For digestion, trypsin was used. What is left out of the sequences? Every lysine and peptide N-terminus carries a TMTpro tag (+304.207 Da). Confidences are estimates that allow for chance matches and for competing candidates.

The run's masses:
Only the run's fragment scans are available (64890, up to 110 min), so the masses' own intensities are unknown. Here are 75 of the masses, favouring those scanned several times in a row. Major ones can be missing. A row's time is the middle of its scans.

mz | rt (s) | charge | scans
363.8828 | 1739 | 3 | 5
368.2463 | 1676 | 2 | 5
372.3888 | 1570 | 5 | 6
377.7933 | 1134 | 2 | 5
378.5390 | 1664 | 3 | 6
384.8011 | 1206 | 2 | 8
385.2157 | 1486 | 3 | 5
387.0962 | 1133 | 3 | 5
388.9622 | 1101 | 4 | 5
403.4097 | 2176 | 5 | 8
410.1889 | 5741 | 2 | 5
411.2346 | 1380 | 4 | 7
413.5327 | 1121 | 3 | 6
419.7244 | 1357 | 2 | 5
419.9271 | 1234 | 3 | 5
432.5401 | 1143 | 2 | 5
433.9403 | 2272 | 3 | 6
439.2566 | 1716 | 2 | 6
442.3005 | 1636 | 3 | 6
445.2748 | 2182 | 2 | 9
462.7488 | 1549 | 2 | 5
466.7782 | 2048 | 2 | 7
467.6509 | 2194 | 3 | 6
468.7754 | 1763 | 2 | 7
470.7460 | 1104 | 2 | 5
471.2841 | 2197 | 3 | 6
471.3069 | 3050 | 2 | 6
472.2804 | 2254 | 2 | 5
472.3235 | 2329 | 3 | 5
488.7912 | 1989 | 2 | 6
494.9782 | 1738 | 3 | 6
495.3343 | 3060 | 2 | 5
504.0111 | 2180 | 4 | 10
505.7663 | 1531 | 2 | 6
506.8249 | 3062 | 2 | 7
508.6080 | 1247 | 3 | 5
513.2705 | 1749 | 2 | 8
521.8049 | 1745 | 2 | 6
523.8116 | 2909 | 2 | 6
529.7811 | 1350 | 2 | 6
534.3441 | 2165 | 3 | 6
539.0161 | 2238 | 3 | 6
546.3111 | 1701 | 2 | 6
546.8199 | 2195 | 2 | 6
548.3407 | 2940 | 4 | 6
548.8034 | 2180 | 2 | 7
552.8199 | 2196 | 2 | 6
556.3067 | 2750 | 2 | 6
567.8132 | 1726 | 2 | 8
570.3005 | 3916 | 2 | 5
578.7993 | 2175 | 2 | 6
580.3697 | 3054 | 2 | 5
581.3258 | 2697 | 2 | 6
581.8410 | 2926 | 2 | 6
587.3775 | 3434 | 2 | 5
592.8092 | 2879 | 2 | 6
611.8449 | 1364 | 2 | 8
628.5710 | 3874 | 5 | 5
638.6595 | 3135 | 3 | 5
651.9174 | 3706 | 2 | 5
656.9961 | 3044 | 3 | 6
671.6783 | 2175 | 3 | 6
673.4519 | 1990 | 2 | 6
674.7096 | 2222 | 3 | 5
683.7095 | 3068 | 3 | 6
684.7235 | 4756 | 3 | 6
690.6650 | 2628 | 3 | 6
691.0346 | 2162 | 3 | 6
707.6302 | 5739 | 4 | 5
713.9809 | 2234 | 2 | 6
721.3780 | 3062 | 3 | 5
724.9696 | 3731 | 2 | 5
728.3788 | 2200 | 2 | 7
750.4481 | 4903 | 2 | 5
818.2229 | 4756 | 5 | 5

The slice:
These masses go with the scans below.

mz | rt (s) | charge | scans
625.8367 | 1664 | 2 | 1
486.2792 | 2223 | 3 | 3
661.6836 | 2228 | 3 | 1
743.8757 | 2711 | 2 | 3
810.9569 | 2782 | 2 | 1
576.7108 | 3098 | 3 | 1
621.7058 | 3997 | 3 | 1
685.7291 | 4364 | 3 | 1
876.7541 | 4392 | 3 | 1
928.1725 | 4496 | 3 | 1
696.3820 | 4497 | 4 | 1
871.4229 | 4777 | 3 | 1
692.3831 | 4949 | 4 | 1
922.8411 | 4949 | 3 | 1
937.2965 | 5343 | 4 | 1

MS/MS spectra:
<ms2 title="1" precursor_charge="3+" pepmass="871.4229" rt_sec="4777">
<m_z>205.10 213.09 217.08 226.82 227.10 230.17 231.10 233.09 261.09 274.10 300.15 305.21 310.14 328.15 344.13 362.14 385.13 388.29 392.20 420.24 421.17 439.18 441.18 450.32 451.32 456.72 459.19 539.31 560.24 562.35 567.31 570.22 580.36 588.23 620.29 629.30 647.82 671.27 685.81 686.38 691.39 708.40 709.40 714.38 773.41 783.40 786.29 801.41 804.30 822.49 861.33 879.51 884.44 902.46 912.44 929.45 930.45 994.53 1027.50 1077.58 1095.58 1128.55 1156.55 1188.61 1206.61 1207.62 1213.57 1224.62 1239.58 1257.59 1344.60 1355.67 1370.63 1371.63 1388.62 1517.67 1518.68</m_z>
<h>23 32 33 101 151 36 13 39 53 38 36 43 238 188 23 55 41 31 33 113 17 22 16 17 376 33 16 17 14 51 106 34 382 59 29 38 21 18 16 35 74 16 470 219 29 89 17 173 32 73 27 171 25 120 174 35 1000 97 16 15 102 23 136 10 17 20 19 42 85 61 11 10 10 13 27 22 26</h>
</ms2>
Likeliest peptide: DFFSEPETMETDGLEEK [high, 99%]
Fragment ions: b5+ = 930.45 | y3+ = 709.40 | y2+ = 580.36 | y1+ = 451.32 | PET-H2O internal = 310.14 | b3+ = 714.38 | PET internal = 328.15 | b5-H2O+ = 912.44 | b4+ = 801.41 | y5+ = 879.51 | EP internal = 227.10 | b7+ = 1156.55 | a5+ = 902.46 | b1+ = 420.24 | b2+ = 567.31 | y7+ = 1095.58 | y6+ = 994.53 | b4-H2O+ = 783.40 | b8-H2O+ = 1239.58 | y3-H2O+ = 691.39 | y4+ = 822.49 | b8+ = 1257.59 | PETME internal = 588.23 | ETM internal = 362.14 | ME internal = 261.09 | y2-H2O+ = 562.35 | cleaved tag = 305.21 | y8+ = 1224.62 | TM internal = 233.09 | TDG internal = 274.10 | GLE internal = 300.15 | a3+ = 686.38 | SE internal = 217.08 | ET-H2O internal = 213.09 | a4+ = 773.41 | b9+ = 1388.62 | b10+ iso1 = 1518.68 | ETM-H2O internal = 344.13 | TM-CO internal = 205.10 | a7+ = 1128.55 | b10+ = 1517.67 | y8-H2O+ iso1 = 1207.62 | a2+ = 539.31 | y8-H2O+ = 1206.61 | b6+ = 1027.50 | PETM internal = 459.19 | y7-H2O+ = 1077.58 | ET internal = 231.10 | b9-H2O+ iso1 = 1371.63 | y9+ = 1355.67 | b9-H2O+ = 1370.63

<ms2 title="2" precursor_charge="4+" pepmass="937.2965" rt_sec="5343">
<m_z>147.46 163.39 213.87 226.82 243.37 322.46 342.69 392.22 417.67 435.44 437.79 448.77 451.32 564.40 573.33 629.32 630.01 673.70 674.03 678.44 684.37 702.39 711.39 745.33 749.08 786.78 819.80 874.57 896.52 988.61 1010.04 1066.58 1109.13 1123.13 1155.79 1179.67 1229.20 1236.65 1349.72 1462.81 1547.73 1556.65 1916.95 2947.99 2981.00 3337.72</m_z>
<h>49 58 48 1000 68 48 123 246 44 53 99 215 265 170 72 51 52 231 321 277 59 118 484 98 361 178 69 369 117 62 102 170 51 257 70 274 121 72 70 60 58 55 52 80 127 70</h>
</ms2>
Likeliest peptide: QHNVLPYKEDADLLIVLTSNPVNLK [high, 98%]
Fragment ions: b13+++ = 711.39 | y5+ = 874.57 | b14+++ = 749.08 | b12+++ iso1 = 674.03 | y3+ = 678.44 | b15++ = 1179.67 | y1+ = 451.32 | b14++ = 1123.13 | b4++ = 392.22 | b12+++ = 673.70 | b5++ = 448.77 | b15+++ = 786.78 | y2+ = 564.40 | b13++ = 1066.58 | b3++ = 342.69 | b16++ = 1229.20 | b5+ = 896.52 | b12++ = 1010.04 | y5++ = 437.79 | b9+++ = 573.33 | b16+++ = 819.80 | y6+ = 988.61 | b3+ = 684.37

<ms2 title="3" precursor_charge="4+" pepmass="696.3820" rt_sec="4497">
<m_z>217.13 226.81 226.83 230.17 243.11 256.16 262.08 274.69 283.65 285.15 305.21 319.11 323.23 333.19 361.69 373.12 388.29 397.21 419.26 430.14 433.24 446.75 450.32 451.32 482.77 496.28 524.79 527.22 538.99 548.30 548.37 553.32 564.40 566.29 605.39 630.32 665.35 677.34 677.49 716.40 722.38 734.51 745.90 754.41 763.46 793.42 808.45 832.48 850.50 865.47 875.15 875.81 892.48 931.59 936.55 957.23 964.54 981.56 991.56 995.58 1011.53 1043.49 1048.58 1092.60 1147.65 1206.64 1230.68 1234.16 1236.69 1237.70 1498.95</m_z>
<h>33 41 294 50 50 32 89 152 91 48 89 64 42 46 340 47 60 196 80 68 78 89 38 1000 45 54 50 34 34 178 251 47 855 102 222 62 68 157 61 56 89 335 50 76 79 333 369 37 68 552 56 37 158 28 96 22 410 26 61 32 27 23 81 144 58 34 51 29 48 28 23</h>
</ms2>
Likeliest peptide: NM(ox)VGAVVGVQPFGGEGLSGTGPK [high, 99%]
Fragment ions: y1+ = 451.32 | b5+ = 793.42 | y2+ = 548.37 | y3+ = 605.39 | b6+ = 892.48 | y2++ = 274.69 | b2+ = 566.29 | b4+ = 722.38 | cleaved tag = 305.21 | b8+ = 1048.58 | b1+ = 419.26 | y5+ = 763.46 | y13++ = 754.41 | b3+ = 665.35 | y6+ = 850.50 | b7+ = 991.56 | b9+ = 1147.65 | y13-NH3++ = 745.90 | GVQ internal = 285.15 | y6-H2O+ = 832.48 | VVG internal = 256.16
Further peaks fit a co-eluting peptide: NEFLGVQNM(ox)GLIK/3 at m/z 696.40, with b2+ = 548.30 | y2+ = 564.40 | y3+ = 677.49 | y4+ = 734.51 | b4+ = 808.45 | b5+ = 865.47 | b6+ = 964.54 | y6+ = 995.58 | b7+ = 1092.60 | b8+ = 1206.64

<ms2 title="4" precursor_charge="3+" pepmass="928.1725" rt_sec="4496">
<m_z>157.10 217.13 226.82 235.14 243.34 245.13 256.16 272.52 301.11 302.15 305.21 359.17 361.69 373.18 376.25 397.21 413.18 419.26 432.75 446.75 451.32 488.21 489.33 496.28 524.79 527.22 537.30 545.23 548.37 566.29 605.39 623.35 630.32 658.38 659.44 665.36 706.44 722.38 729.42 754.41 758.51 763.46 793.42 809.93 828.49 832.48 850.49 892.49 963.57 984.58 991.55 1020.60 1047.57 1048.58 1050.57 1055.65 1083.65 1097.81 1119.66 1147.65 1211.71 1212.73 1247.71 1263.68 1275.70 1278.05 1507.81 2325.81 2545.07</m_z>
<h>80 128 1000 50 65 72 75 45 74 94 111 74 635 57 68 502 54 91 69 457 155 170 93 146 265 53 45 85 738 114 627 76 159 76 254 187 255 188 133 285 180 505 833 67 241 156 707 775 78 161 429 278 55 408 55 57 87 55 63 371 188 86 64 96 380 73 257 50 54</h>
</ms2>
The same neutral mass as scan 3, at another charge and at about the same time. Recurring here: that scan's b8+, b9+, y1+, y2+, y3+, y5+, y6+ and y13++.
Likeliest peptide: NM(ox)VGAVVGVQPFGGEGLSGTGPK [high, 99%]
Fragment ions: b5+ = 793.42 | b6+ = 892.49 | y2+ = 548.37 | y6+ = 850.49 | y3+ = 605.39 | y5+ = 763.46 | b7+ = 991.55 | b8+ = 1048.58 | b10+ = 1275.70 | b9+ = 1147.65 | y13++ = 754.41 | y8+ = 1020.60 | y13+ = 1507.81 | y4+ = 706.44 | b6-CH4SO+ = 828.49 | b4+ = 722.38 | b10-CH4SO+ = 1211.71 | b3+ = 665.36 | PFGGE internal = 488.21 | b8-CH4SO+ = 984.58 | y6-H2O+ = 832.48 | y1+ = 451.32 | b5-CH4SO+ = 729.42 | PF-CO internal = 217.13 | b2+ = 566.29 | cleaved tag = 305.21 | y11+ = 1263.68 | PFG internal = 302.15 | b1+ = 419.26 | b9-CH4SO+ = 1083.65 | PFGGEG internal = 545.23 | VG internal = 157.10 | y7+ = 963.57 | b4-CH4SO+ = 658.38 | y11-H2O++ = 623.35 | VVG internal = 256.16 | PFGG internal = 359.17 | GGEG internal = 301.11 | PF internal = 245.13 | y14-NH3++ = 809.93 | a10+ = 1247.71 | a9+ = 1119.66 | QPF internal = 373.18 | y20-H2O++ = 1050.57

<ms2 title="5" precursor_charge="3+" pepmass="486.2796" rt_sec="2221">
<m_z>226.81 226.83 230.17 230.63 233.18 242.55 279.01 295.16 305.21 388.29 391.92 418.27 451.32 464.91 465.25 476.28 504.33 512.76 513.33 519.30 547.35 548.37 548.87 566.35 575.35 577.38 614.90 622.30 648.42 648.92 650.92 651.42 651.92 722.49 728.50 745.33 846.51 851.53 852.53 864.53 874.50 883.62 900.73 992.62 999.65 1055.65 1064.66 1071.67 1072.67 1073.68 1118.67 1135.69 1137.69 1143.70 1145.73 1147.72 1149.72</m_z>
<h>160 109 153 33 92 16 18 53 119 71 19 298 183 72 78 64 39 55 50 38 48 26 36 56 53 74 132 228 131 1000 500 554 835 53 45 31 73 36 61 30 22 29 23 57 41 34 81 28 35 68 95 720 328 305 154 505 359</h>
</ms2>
Likeliest peptide: DSDLRDK [fairly high, 90%]
Fragment ions: y4++ = 418.27 | b3+ = 622.30 | y1+ = 451.32 | cleaved tag = 305.21 | y2+ = 566.35 | y6++ = 519.30

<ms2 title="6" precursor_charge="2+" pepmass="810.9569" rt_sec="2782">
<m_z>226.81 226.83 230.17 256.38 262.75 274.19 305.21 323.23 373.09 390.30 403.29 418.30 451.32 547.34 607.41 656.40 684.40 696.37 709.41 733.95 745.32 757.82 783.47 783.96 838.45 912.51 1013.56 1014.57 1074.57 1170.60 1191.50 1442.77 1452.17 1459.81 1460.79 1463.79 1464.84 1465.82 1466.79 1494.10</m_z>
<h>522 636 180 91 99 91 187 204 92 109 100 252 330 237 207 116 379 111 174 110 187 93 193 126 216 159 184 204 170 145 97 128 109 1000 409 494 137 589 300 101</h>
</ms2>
Likeliest peptide: LEHVEEEK [high, 99%]
Fragment ions: b3+ = 684.40 | y1+ = 451.32 | b1+ = 418.30 | b2+ = 547.34 | y4+ = 838.45 | b4+ = 783.47 | cleaved tag = 305.21 | y3+ = 709.41 | y6+ = 1074.57 | b5+ = 912.51 | b7+ = 1170.60 | a3+ = 656.40 | a1+ = 390.30

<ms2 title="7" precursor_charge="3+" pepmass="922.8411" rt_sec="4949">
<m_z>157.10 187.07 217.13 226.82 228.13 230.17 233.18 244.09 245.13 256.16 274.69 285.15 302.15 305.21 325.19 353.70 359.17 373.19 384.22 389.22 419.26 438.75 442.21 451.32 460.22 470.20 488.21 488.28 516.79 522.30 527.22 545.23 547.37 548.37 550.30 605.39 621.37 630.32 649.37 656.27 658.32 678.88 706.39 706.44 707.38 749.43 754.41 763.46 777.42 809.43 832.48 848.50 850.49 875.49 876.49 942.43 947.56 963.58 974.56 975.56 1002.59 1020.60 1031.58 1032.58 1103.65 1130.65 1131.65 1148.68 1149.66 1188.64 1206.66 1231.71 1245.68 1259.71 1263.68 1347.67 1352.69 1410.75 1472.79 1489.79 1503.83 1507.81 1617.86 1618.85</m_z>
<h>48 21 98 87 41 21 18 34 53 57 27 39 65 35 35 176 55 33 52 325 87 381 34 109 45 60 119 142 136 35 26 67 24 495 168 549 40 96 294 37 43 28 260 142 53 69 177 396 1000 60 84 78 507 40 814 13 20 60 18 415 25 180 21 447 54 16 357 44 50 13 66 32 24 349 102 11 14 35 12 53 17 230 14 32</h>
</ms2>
Relative to scan 4, the neutral mass is about 15.99 Da lighter. Shared peaks include scan 4's y4+, y5+, y6+, y7+, y8+, y11+, y13+ and y13++. Shifted by that mass: that scan's b2+ to 550.30, b3+ to 649.37, b4+ to 706.39, b5+ to 777.42, b6+ to 876.49.
Likeliest peptide: NMVGAVVGVQPFGGEGLSGTGPK [high, 99%]
Fragment ions: b5+ = 777.42 | b6+ = 876.49 | y3+ = 605.39 | y6+ = 850.49 | y2+ = 548.37 | b8+ = 1032.58 | b7+ = 975.56 | y5+ = 763.46 | b9+ = 1131.65 | b10+ = 1259.71 | b3+ = 649.37 | b4+ = 706.39 | y13+ = 1507.81 | y8+ = 1020.60 | y13++ = 754.41 | b2+ = 550.30 | y4+ = 706.44 | PFGGE internal = 488.21 | y1+ = 451.32 | y11+ = 1263.68 | PF-CO internal = 217.13 | b1+ = 419.26 | y6-H2O+ = 832.48 | a6+ = 848.50 | a5+ = 749.43 | PFGGEG internal = 545.23 | y10+ = 1206.66 | PFG internal = 302.15 | y14-H2O++ = 809.43 | y7+ = 963.58 | VVG internal = 256.16 | PFGG internal = 359.17 | a9+ = 1103.65 | y13-H2O+ = 1489.79 | PF internal = 245.13 | VGVQ internal = 384.22 | VG internal = 157.10 | VQ internal = 228.13 | a3+ = 621.37 | GVQ internal = 285.15 | VQP internal = 325.19 | cleaved tag = 305.21 | a2+ = 522.30 | y12+ = 1410.75 | GGE internal = 244.09 | QPF internal = 373.19 | y14-NH3+ = 1618.85 | a10+ = 1231.71 | y2++ = 274.69 | y8-H2O+ = 1002.59 | y11-H2O+ = 1245.68 | GE internal = 187.07 | a7+ = 947.56 | b12+ = 1503.83 | b14+ = 1617.86 | y10-H2O+ = 1188.64

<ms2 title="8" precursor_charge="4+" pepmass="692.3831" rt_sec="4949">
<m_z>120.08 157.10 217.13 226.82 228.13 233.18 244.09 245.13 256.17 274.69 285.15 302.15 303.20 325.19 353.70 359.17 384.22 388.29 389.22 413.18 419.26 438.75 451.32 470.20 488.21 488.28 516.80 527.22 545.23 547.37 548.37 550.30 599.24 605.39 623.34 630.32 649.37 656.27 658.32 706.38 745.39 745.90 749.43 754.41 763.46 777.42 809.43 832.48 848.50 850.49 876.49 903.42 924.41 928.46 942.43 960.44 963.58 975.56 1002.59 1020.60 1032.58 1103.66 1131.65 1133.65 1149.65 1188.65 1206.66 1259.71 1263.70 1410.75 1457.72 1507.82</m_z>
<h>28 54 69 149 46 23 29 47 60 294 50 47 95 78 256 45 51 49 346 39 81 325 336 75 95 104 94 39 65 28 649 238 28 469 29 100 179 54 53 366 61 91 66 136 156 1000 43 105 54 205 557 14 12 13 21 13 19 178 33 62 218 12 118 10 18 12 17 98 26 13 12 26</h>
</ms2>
Same neutral mass as scan 7, in a different charge state and at about the same time. Recurring here: that scan's y6+, y7+, y8+, y10+, y11+, y12+, y13+ and y13++.
Likeliest peptide: NMVGAVVGVQPFGGEGLSGTGPK [high, 99%]
Fragment ions: b5+ = 777.42 | y2+ = 548.37 | b6+ = 876.49 | y3+ = 605.39 | b4+ = 706.38 | y1+ = 451.32 | y2++ = 274.69 | b2+ = 550.30 | b8+ = 1032.58 | y6+ = 850.49 | b3+ = 649.37 | b7+ = 975.56 | y5+ = 763.46 | y13++ = 754.41 | b9+ = 1131.65 | y6-H2O+ = 832.48 | b10+ = 1259.71 | PFGGE internal = 488.21 | y3++ = 303.20 | b1+ = 419.26 | VQP internal = 325.19 | PF-CO internal = 217.13 | a5+ = 749.43 | PFGGEG internal = 545.23 | y8+ = 1020.60 | VVG internal = 256.17 | VG internal = 157.10 | a6+ = 848.50 | VGVQ internal = 384.22 | GVQ internal = 285.15 | PF internal = 245.13 | PFG internal = 302.15 | VQ internal = 228.13 | PFGG internal = 359.17 | y14-H2O++ = 809.43 | y8-H2O+ = 1002.59 | GGE internal = 244.09 | y11-H2O++ = 623.34 | imm F = 120.08 | y13+ = 1507.82 | y11+ = 1263.70 | y7+ = 963.58 | y9+ = 1149.65 | y10+ = 1206.66 | y12+ = 1410.75 | y10-H2O+ = 1188.65 | a9+ = 1103.66

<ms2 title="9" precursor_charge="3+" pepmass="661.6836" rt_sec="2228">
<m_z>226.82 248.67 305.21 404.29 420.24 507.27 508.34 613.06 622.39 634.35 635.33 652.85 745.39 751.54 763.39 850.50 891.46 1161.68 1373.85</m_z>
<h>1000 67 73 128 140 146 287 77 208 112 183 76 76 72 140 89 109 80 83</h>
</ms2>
Likeliest peptide: N(deam)SQQQNQDLNGK [high, 98%]
Fragment ions: y2+ = 508.34 | y3+ = 622.39 | b3+ = 635.33 | b2+ = 507.27 | b4+ = 763.39 | b1+ = 420.24 | b5+ = 891.46 | y5+ = 850.50 | b4-H2O+ = 745.39 | cleaved tag = 305.21

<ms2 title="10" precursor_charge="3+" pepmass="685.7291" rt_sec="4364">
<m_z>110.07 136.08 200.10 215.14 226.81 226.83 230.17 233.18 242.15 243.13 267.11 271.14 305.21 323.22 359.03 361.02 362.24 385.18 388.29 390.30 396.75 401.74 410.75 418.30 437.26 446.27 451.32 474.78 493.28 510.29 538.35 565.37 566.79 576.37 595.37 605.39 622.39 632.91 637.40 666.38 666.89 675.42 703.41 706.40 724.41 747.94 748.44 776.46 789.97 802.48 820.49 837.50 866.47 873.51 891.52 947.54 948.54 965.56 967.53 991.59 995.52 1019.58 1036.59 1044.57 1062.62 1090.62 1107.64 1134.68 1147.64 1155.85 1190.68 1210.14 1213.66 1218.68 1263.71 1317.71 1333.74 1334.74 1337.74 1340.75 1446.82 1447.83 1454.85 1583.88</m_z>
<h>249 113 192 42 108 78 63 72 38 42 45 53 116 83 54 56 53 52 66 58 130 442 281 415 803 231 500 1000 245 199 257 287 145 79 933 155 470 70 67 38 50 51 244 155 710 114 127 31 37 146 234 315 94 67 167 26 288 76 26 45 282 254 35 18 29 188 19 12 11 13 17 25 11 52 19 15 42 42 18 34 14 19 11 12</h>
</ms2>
Likeliest peptide: IFGPTAGAAQLEGSK [high, 99%]
Fragment ions: y3+ = 595.37 | y4+ = 724.41 | y1+ = 451.32 | b3+ = 622.39 | b1+ = 418.30 | y5+ = 837.50 | b7+ = 948.54 | b2+ = 565.37 | y2+ = 538.35 | b8+ = 1019.58 | b5+ = 820.49 | AQ internal = 200.10 | b9+ = 1090.62 | b6+ = 891.52 | y4-H2O+ = 706.40 | b5-H2O+ = 802.48 | cleaved tag = 305.21 | y6+ = 965.56 | b6-H2O+ = 873.51 | a1+ = 390.30 | AAQ internal = 271.14 | b10+ = 1218.68 | a8+ = 991.59 | LE internal = 243.13 | LE-CO internal = 215.14 | QL internal = 242.15 | y7+ = 1036.59 | a9+ = 1062.62 | y6-H2O+ = 947.54 | a10+ = 1190.68

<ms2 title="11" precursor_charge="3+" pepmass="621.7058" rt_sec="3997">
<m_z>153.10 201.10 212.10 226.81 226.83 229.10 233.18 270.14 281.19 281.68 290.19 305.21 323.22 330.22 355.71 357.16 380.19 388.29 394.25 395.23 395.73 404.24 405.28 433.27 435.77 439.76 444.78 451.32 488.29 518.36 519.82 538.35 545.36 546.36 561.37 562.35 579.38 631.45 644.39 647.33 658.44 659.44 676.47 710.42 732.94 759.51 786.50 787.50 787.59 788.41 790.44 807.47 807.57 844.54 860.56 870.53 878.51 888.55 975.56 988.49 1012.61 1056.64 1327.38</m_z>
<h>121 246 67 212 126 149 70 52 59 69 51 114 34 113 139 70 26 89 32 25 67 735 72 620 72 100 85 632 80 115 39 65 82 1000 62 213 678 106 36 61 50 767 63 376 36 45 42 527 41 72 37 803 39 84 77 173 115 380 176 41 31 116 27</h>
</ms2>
Likeliest peptide: QLLQTPAPMQK [high, 99%]
Fragment ions: b2+ = 546.36 | y4+ = 807.47 | b3+ = 659.44 | y4++ = 404.24 | y2+ = 579.38 | y1+ = 451.32 | b1+ = 433.27 | b4+ = 787.50 | b5+ = 888.55 | y3+ = 710.42 | PM-CO internal = 201.10 | y2-NH3+ = 562.35 | y6+ = 975.56 | b5-H2O+ = 870.53 | PM internal = 229.10 | y3++ = 355.71 | b7+ = 1056.64 | y5+ = 878.51 | a2+ = 518.36 | cleaved tag = 305.21 | a3+ = 631.45 | y5++ = 439.76 | y6++ = 488.29 | a5+ = 860.56 | a1+ = 405.28 | PMQ internal = 357.16 | y2-NH3++ = 281.68 | y4-NH3++ = 395.73 | y2-H2O+ = 561.37 | TPA internal = 270.14 | y2++ = 290.19 | a4+ = 759.51 | y4-NH3+ = 790.44

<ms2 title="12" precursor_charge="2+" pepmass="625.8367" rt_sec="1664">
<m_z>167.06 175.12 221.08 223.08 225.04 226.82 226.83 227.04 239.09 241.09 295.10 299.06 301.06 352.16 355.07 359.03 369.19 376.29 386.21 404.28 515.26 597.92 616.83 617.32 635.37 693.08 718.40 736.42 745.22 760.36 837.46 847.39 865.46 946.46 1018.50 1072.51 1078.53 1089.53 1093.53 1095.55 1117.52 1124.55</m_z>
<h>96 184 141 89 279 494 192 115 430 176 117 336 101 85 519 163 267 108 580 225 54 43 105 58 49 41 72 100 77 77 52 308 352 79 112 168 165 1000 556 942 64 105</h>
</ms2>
Likeliest peptide: VSSGTEPNR [high, 99%]
Fragment ions: y3+ = 386.21 | b6+ = 865.46 | y8+ = 847.39 | y3-NH3+ = 369.19 | b1+ = 404.28 | y1+ = 175.12 | a1+ = 376.29 | p-H2O++ = 616.83 | b5+ = 736.42 | y7+ = 760.36 | b5-H2O+ = 718.40 | p-NH3++ = 617.32 | y4+ = 515.26 | a6+ = 837.46 | b4+ = 635.37

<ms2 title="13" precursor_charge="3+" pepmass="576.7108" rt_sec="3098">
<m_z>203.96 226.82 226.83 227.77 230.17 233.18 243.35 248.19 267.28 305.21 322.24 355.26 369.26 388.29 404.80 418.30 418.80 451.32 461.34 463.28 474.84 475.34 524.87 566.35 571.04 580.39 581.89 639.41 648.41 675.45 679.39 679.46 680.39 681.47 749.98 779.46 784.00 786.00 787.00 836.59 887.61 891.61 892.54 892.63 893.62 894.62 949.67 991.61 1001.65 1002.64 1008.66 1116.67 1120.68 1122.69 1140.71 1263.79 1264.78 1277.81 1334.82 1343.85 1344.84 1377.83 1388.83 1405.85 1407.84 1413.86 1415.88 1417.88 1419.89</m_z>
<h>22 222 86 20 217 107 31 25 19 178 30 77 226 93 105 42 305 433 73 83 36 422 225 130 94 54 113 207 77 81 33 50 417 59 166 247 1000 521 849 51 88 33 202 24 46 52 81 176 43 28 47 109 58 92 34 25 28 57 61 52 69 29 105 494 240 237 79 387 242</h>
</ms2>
Likeliest peptide: KVLVNDK [high, 99%]
Fragment ions: y1+ = 451.32 | b3++ = 475.34 | y3+ = 680.39 | b2++ = 418.80 | y4+ = 779.46 | b1++ = 369.26 | b4++ = 524.87 | b6++ = 639.41 | y5+ = 892.54 | cleaved tag = 305.21 | y6+ = 991.61 | y2+ = 566.35 | b5++ = 581.89 | p-NH3+++ = 571.04 | b3+ = 949.67 | b6+ = 1277.81 | b2+ = 836.59

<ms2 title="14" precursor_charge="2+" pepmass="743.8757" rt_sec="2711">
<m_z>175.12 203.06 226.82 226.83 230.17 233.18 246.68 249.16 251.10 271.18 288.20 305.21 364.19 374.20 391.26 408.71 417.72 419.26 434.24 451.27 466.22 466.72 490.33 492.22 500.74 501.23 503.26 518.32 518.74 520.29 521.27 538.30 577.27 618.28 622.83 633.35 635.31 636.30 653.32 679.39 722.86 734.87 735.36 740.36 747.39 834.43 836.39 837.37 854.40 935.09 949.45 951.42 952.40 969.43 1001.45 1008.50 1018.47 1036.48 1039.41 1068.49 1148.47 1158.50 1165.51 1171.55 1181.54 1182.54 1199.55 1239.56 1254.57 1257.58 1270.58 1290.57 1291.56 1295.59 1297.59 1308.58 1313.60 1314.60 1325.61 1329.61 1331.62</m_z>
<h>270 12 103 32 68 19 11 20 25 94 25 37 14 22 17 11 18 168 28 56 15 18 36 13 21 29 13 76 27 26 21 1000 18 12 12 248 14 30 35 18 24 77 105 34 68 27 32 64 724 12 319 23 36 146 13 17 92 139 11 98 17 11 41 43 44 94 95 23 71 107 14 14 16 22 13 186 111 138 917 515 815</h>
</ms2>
Likeliest peptide: NVDNSDSYLR [high, 99%]
Fragment ions: y4+ = 538.30 | y7+ = 854.40 | b6+ = 949.45 | y1+ = 175.12 | b3+ = 633.35 | b1+ = 419.26 | y8+ = 969.43 | b7+ = 1036.48 | p-NH3++ = 735.36 | y9+ = 1068.49 | b8+ = 1199.55 | y2-NH3+ = 271.18 | b7-H2O+ = 1018.47 | p-H2O++ = 734.87 | b2+ = 518.32 | b4+ = 747.39 | y7-NH3+ = 837.37 | y3+ = 451.27 | b8-H2O+ = 1181.54 | a8+ = 1171.55 | cleaved tag = 305.21 | a2+ = 490.33 | y8-NH3+ = 952.40 | y5+ = 653.32 | y6+ = 740.36 | y7-H2O+ = 836.39 | y5-NH3+ = 636.30 | y3-NH3+ = 434.24 | b5+ = 834.43 | y4-H2O+ = 520.29 | y2+ = 288.20 | SY internal = 251.10 | y8-H2O+ = 951.42 | y4-NH3+ = 521.27 | a1+ = 391.26 | SYL internal = 364.19 | y5-H2O+ = 635.31 | SD internal = 203.06

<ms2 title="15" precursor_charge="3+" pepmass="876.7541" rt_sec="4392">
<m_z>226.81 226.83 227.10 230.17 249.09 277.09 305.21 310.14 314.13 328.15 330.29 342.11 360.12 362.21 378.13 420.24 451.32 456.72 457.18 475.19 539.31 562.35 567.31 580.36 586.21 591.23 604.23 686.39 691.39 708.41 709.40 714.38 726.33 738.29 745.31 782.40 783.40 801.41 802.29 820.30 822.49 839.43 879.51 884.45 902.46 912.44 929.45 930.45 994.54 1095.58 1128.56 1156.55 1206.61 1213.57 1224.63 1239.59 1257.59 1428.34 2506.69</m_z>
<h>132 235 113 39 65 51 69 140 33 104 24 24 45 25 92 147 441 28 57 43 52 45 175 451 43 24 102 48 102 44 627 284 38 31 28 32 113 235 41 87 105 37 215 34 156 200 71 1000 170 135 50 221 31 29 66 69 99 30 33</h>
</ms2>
Against scan 1, this peptide measures about 15.99 Da heavier. Recurring here: that scan's y1+, y2+, y3+, y4+, y5+, y6+, y7+ and y8+.
Likeliest peptide: DFFSEPETM(ox)ETDGLEEK [high, 99%]
Fragment ions: b5+ = 930.45 | y3+ = 709.40 | y2+ = 580.36 | y1+ = 451.32 | b3+ = 714.38 | b4+ = 801.41 | b7+ = 1156.55 | y5+ = 879.51 | b5-H2O+ = 912.44 | b2+ = 567.31 | y6+ = 994.54 | a5+ = 902.46 | b1+ = 420.24 | PET-H2O internal = 310.14 | y7+ = 1095.58 | b4-H2O+ = 783.40 | EP internal = 227.10 | y4+ = 822.49 | PET internal = 328.15 | y3-H2O+ = 691.39 | PETM(ox)E internal = 604.23 | b8+ = 1257.59 | ETM(ox) internal = 378.13 | b8-H2O+ = 1239.59 | cleaved tag = 305.21 | y8+ = 1224.63 | TM(ox) internal = 249.09 | a2+ = 539.31 | M(ox)E internal = 277.09 | a7+ = 1128.56 | a3+ = 686.39 | ETM(ox)-H2O internal = 360.12 | y2-H2O+ = 562.35 | PETM(ox) internal = 475.19 | SEP internal = 314.13 | y8-H2O+ = 1206.61

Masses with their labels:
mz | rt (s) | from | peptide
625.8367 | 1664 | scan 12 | VSSGTEPNR
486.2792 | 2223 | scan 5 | DSDLRDK
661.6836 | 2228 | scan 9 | N(deam)SQQQNQDLNGK
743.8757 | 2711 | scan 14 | NVDNSDSYLR
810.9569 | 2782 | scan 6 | LEHVEEEK
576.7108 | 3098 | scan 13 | KVLVNDK
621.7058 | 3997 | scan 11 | QLLQTPAPMQK
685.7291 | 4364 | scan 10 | IFGPTAGAAQLEGSK
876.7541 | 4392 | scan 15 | DFFSEPETM(ox)ETDGLEEK
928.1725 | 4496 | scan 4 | NM(ox)VGAVVGVQPFGGEGLSGTGPK
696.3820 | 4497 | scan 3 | NM(ox)VGAVVGVQPFGGEGLSGTGPK
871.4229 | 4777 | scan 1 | DFFSEPETMETDGLEEK
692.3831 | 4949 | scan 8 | NMVGAVVGVQPFGGEGLSGTGPK
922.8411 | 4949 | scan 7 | NMVGAVVGVQPFGGEGLSGTGPK
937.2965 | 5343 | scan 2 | QHNVLPYKEDADLLIVLTSNPVNLK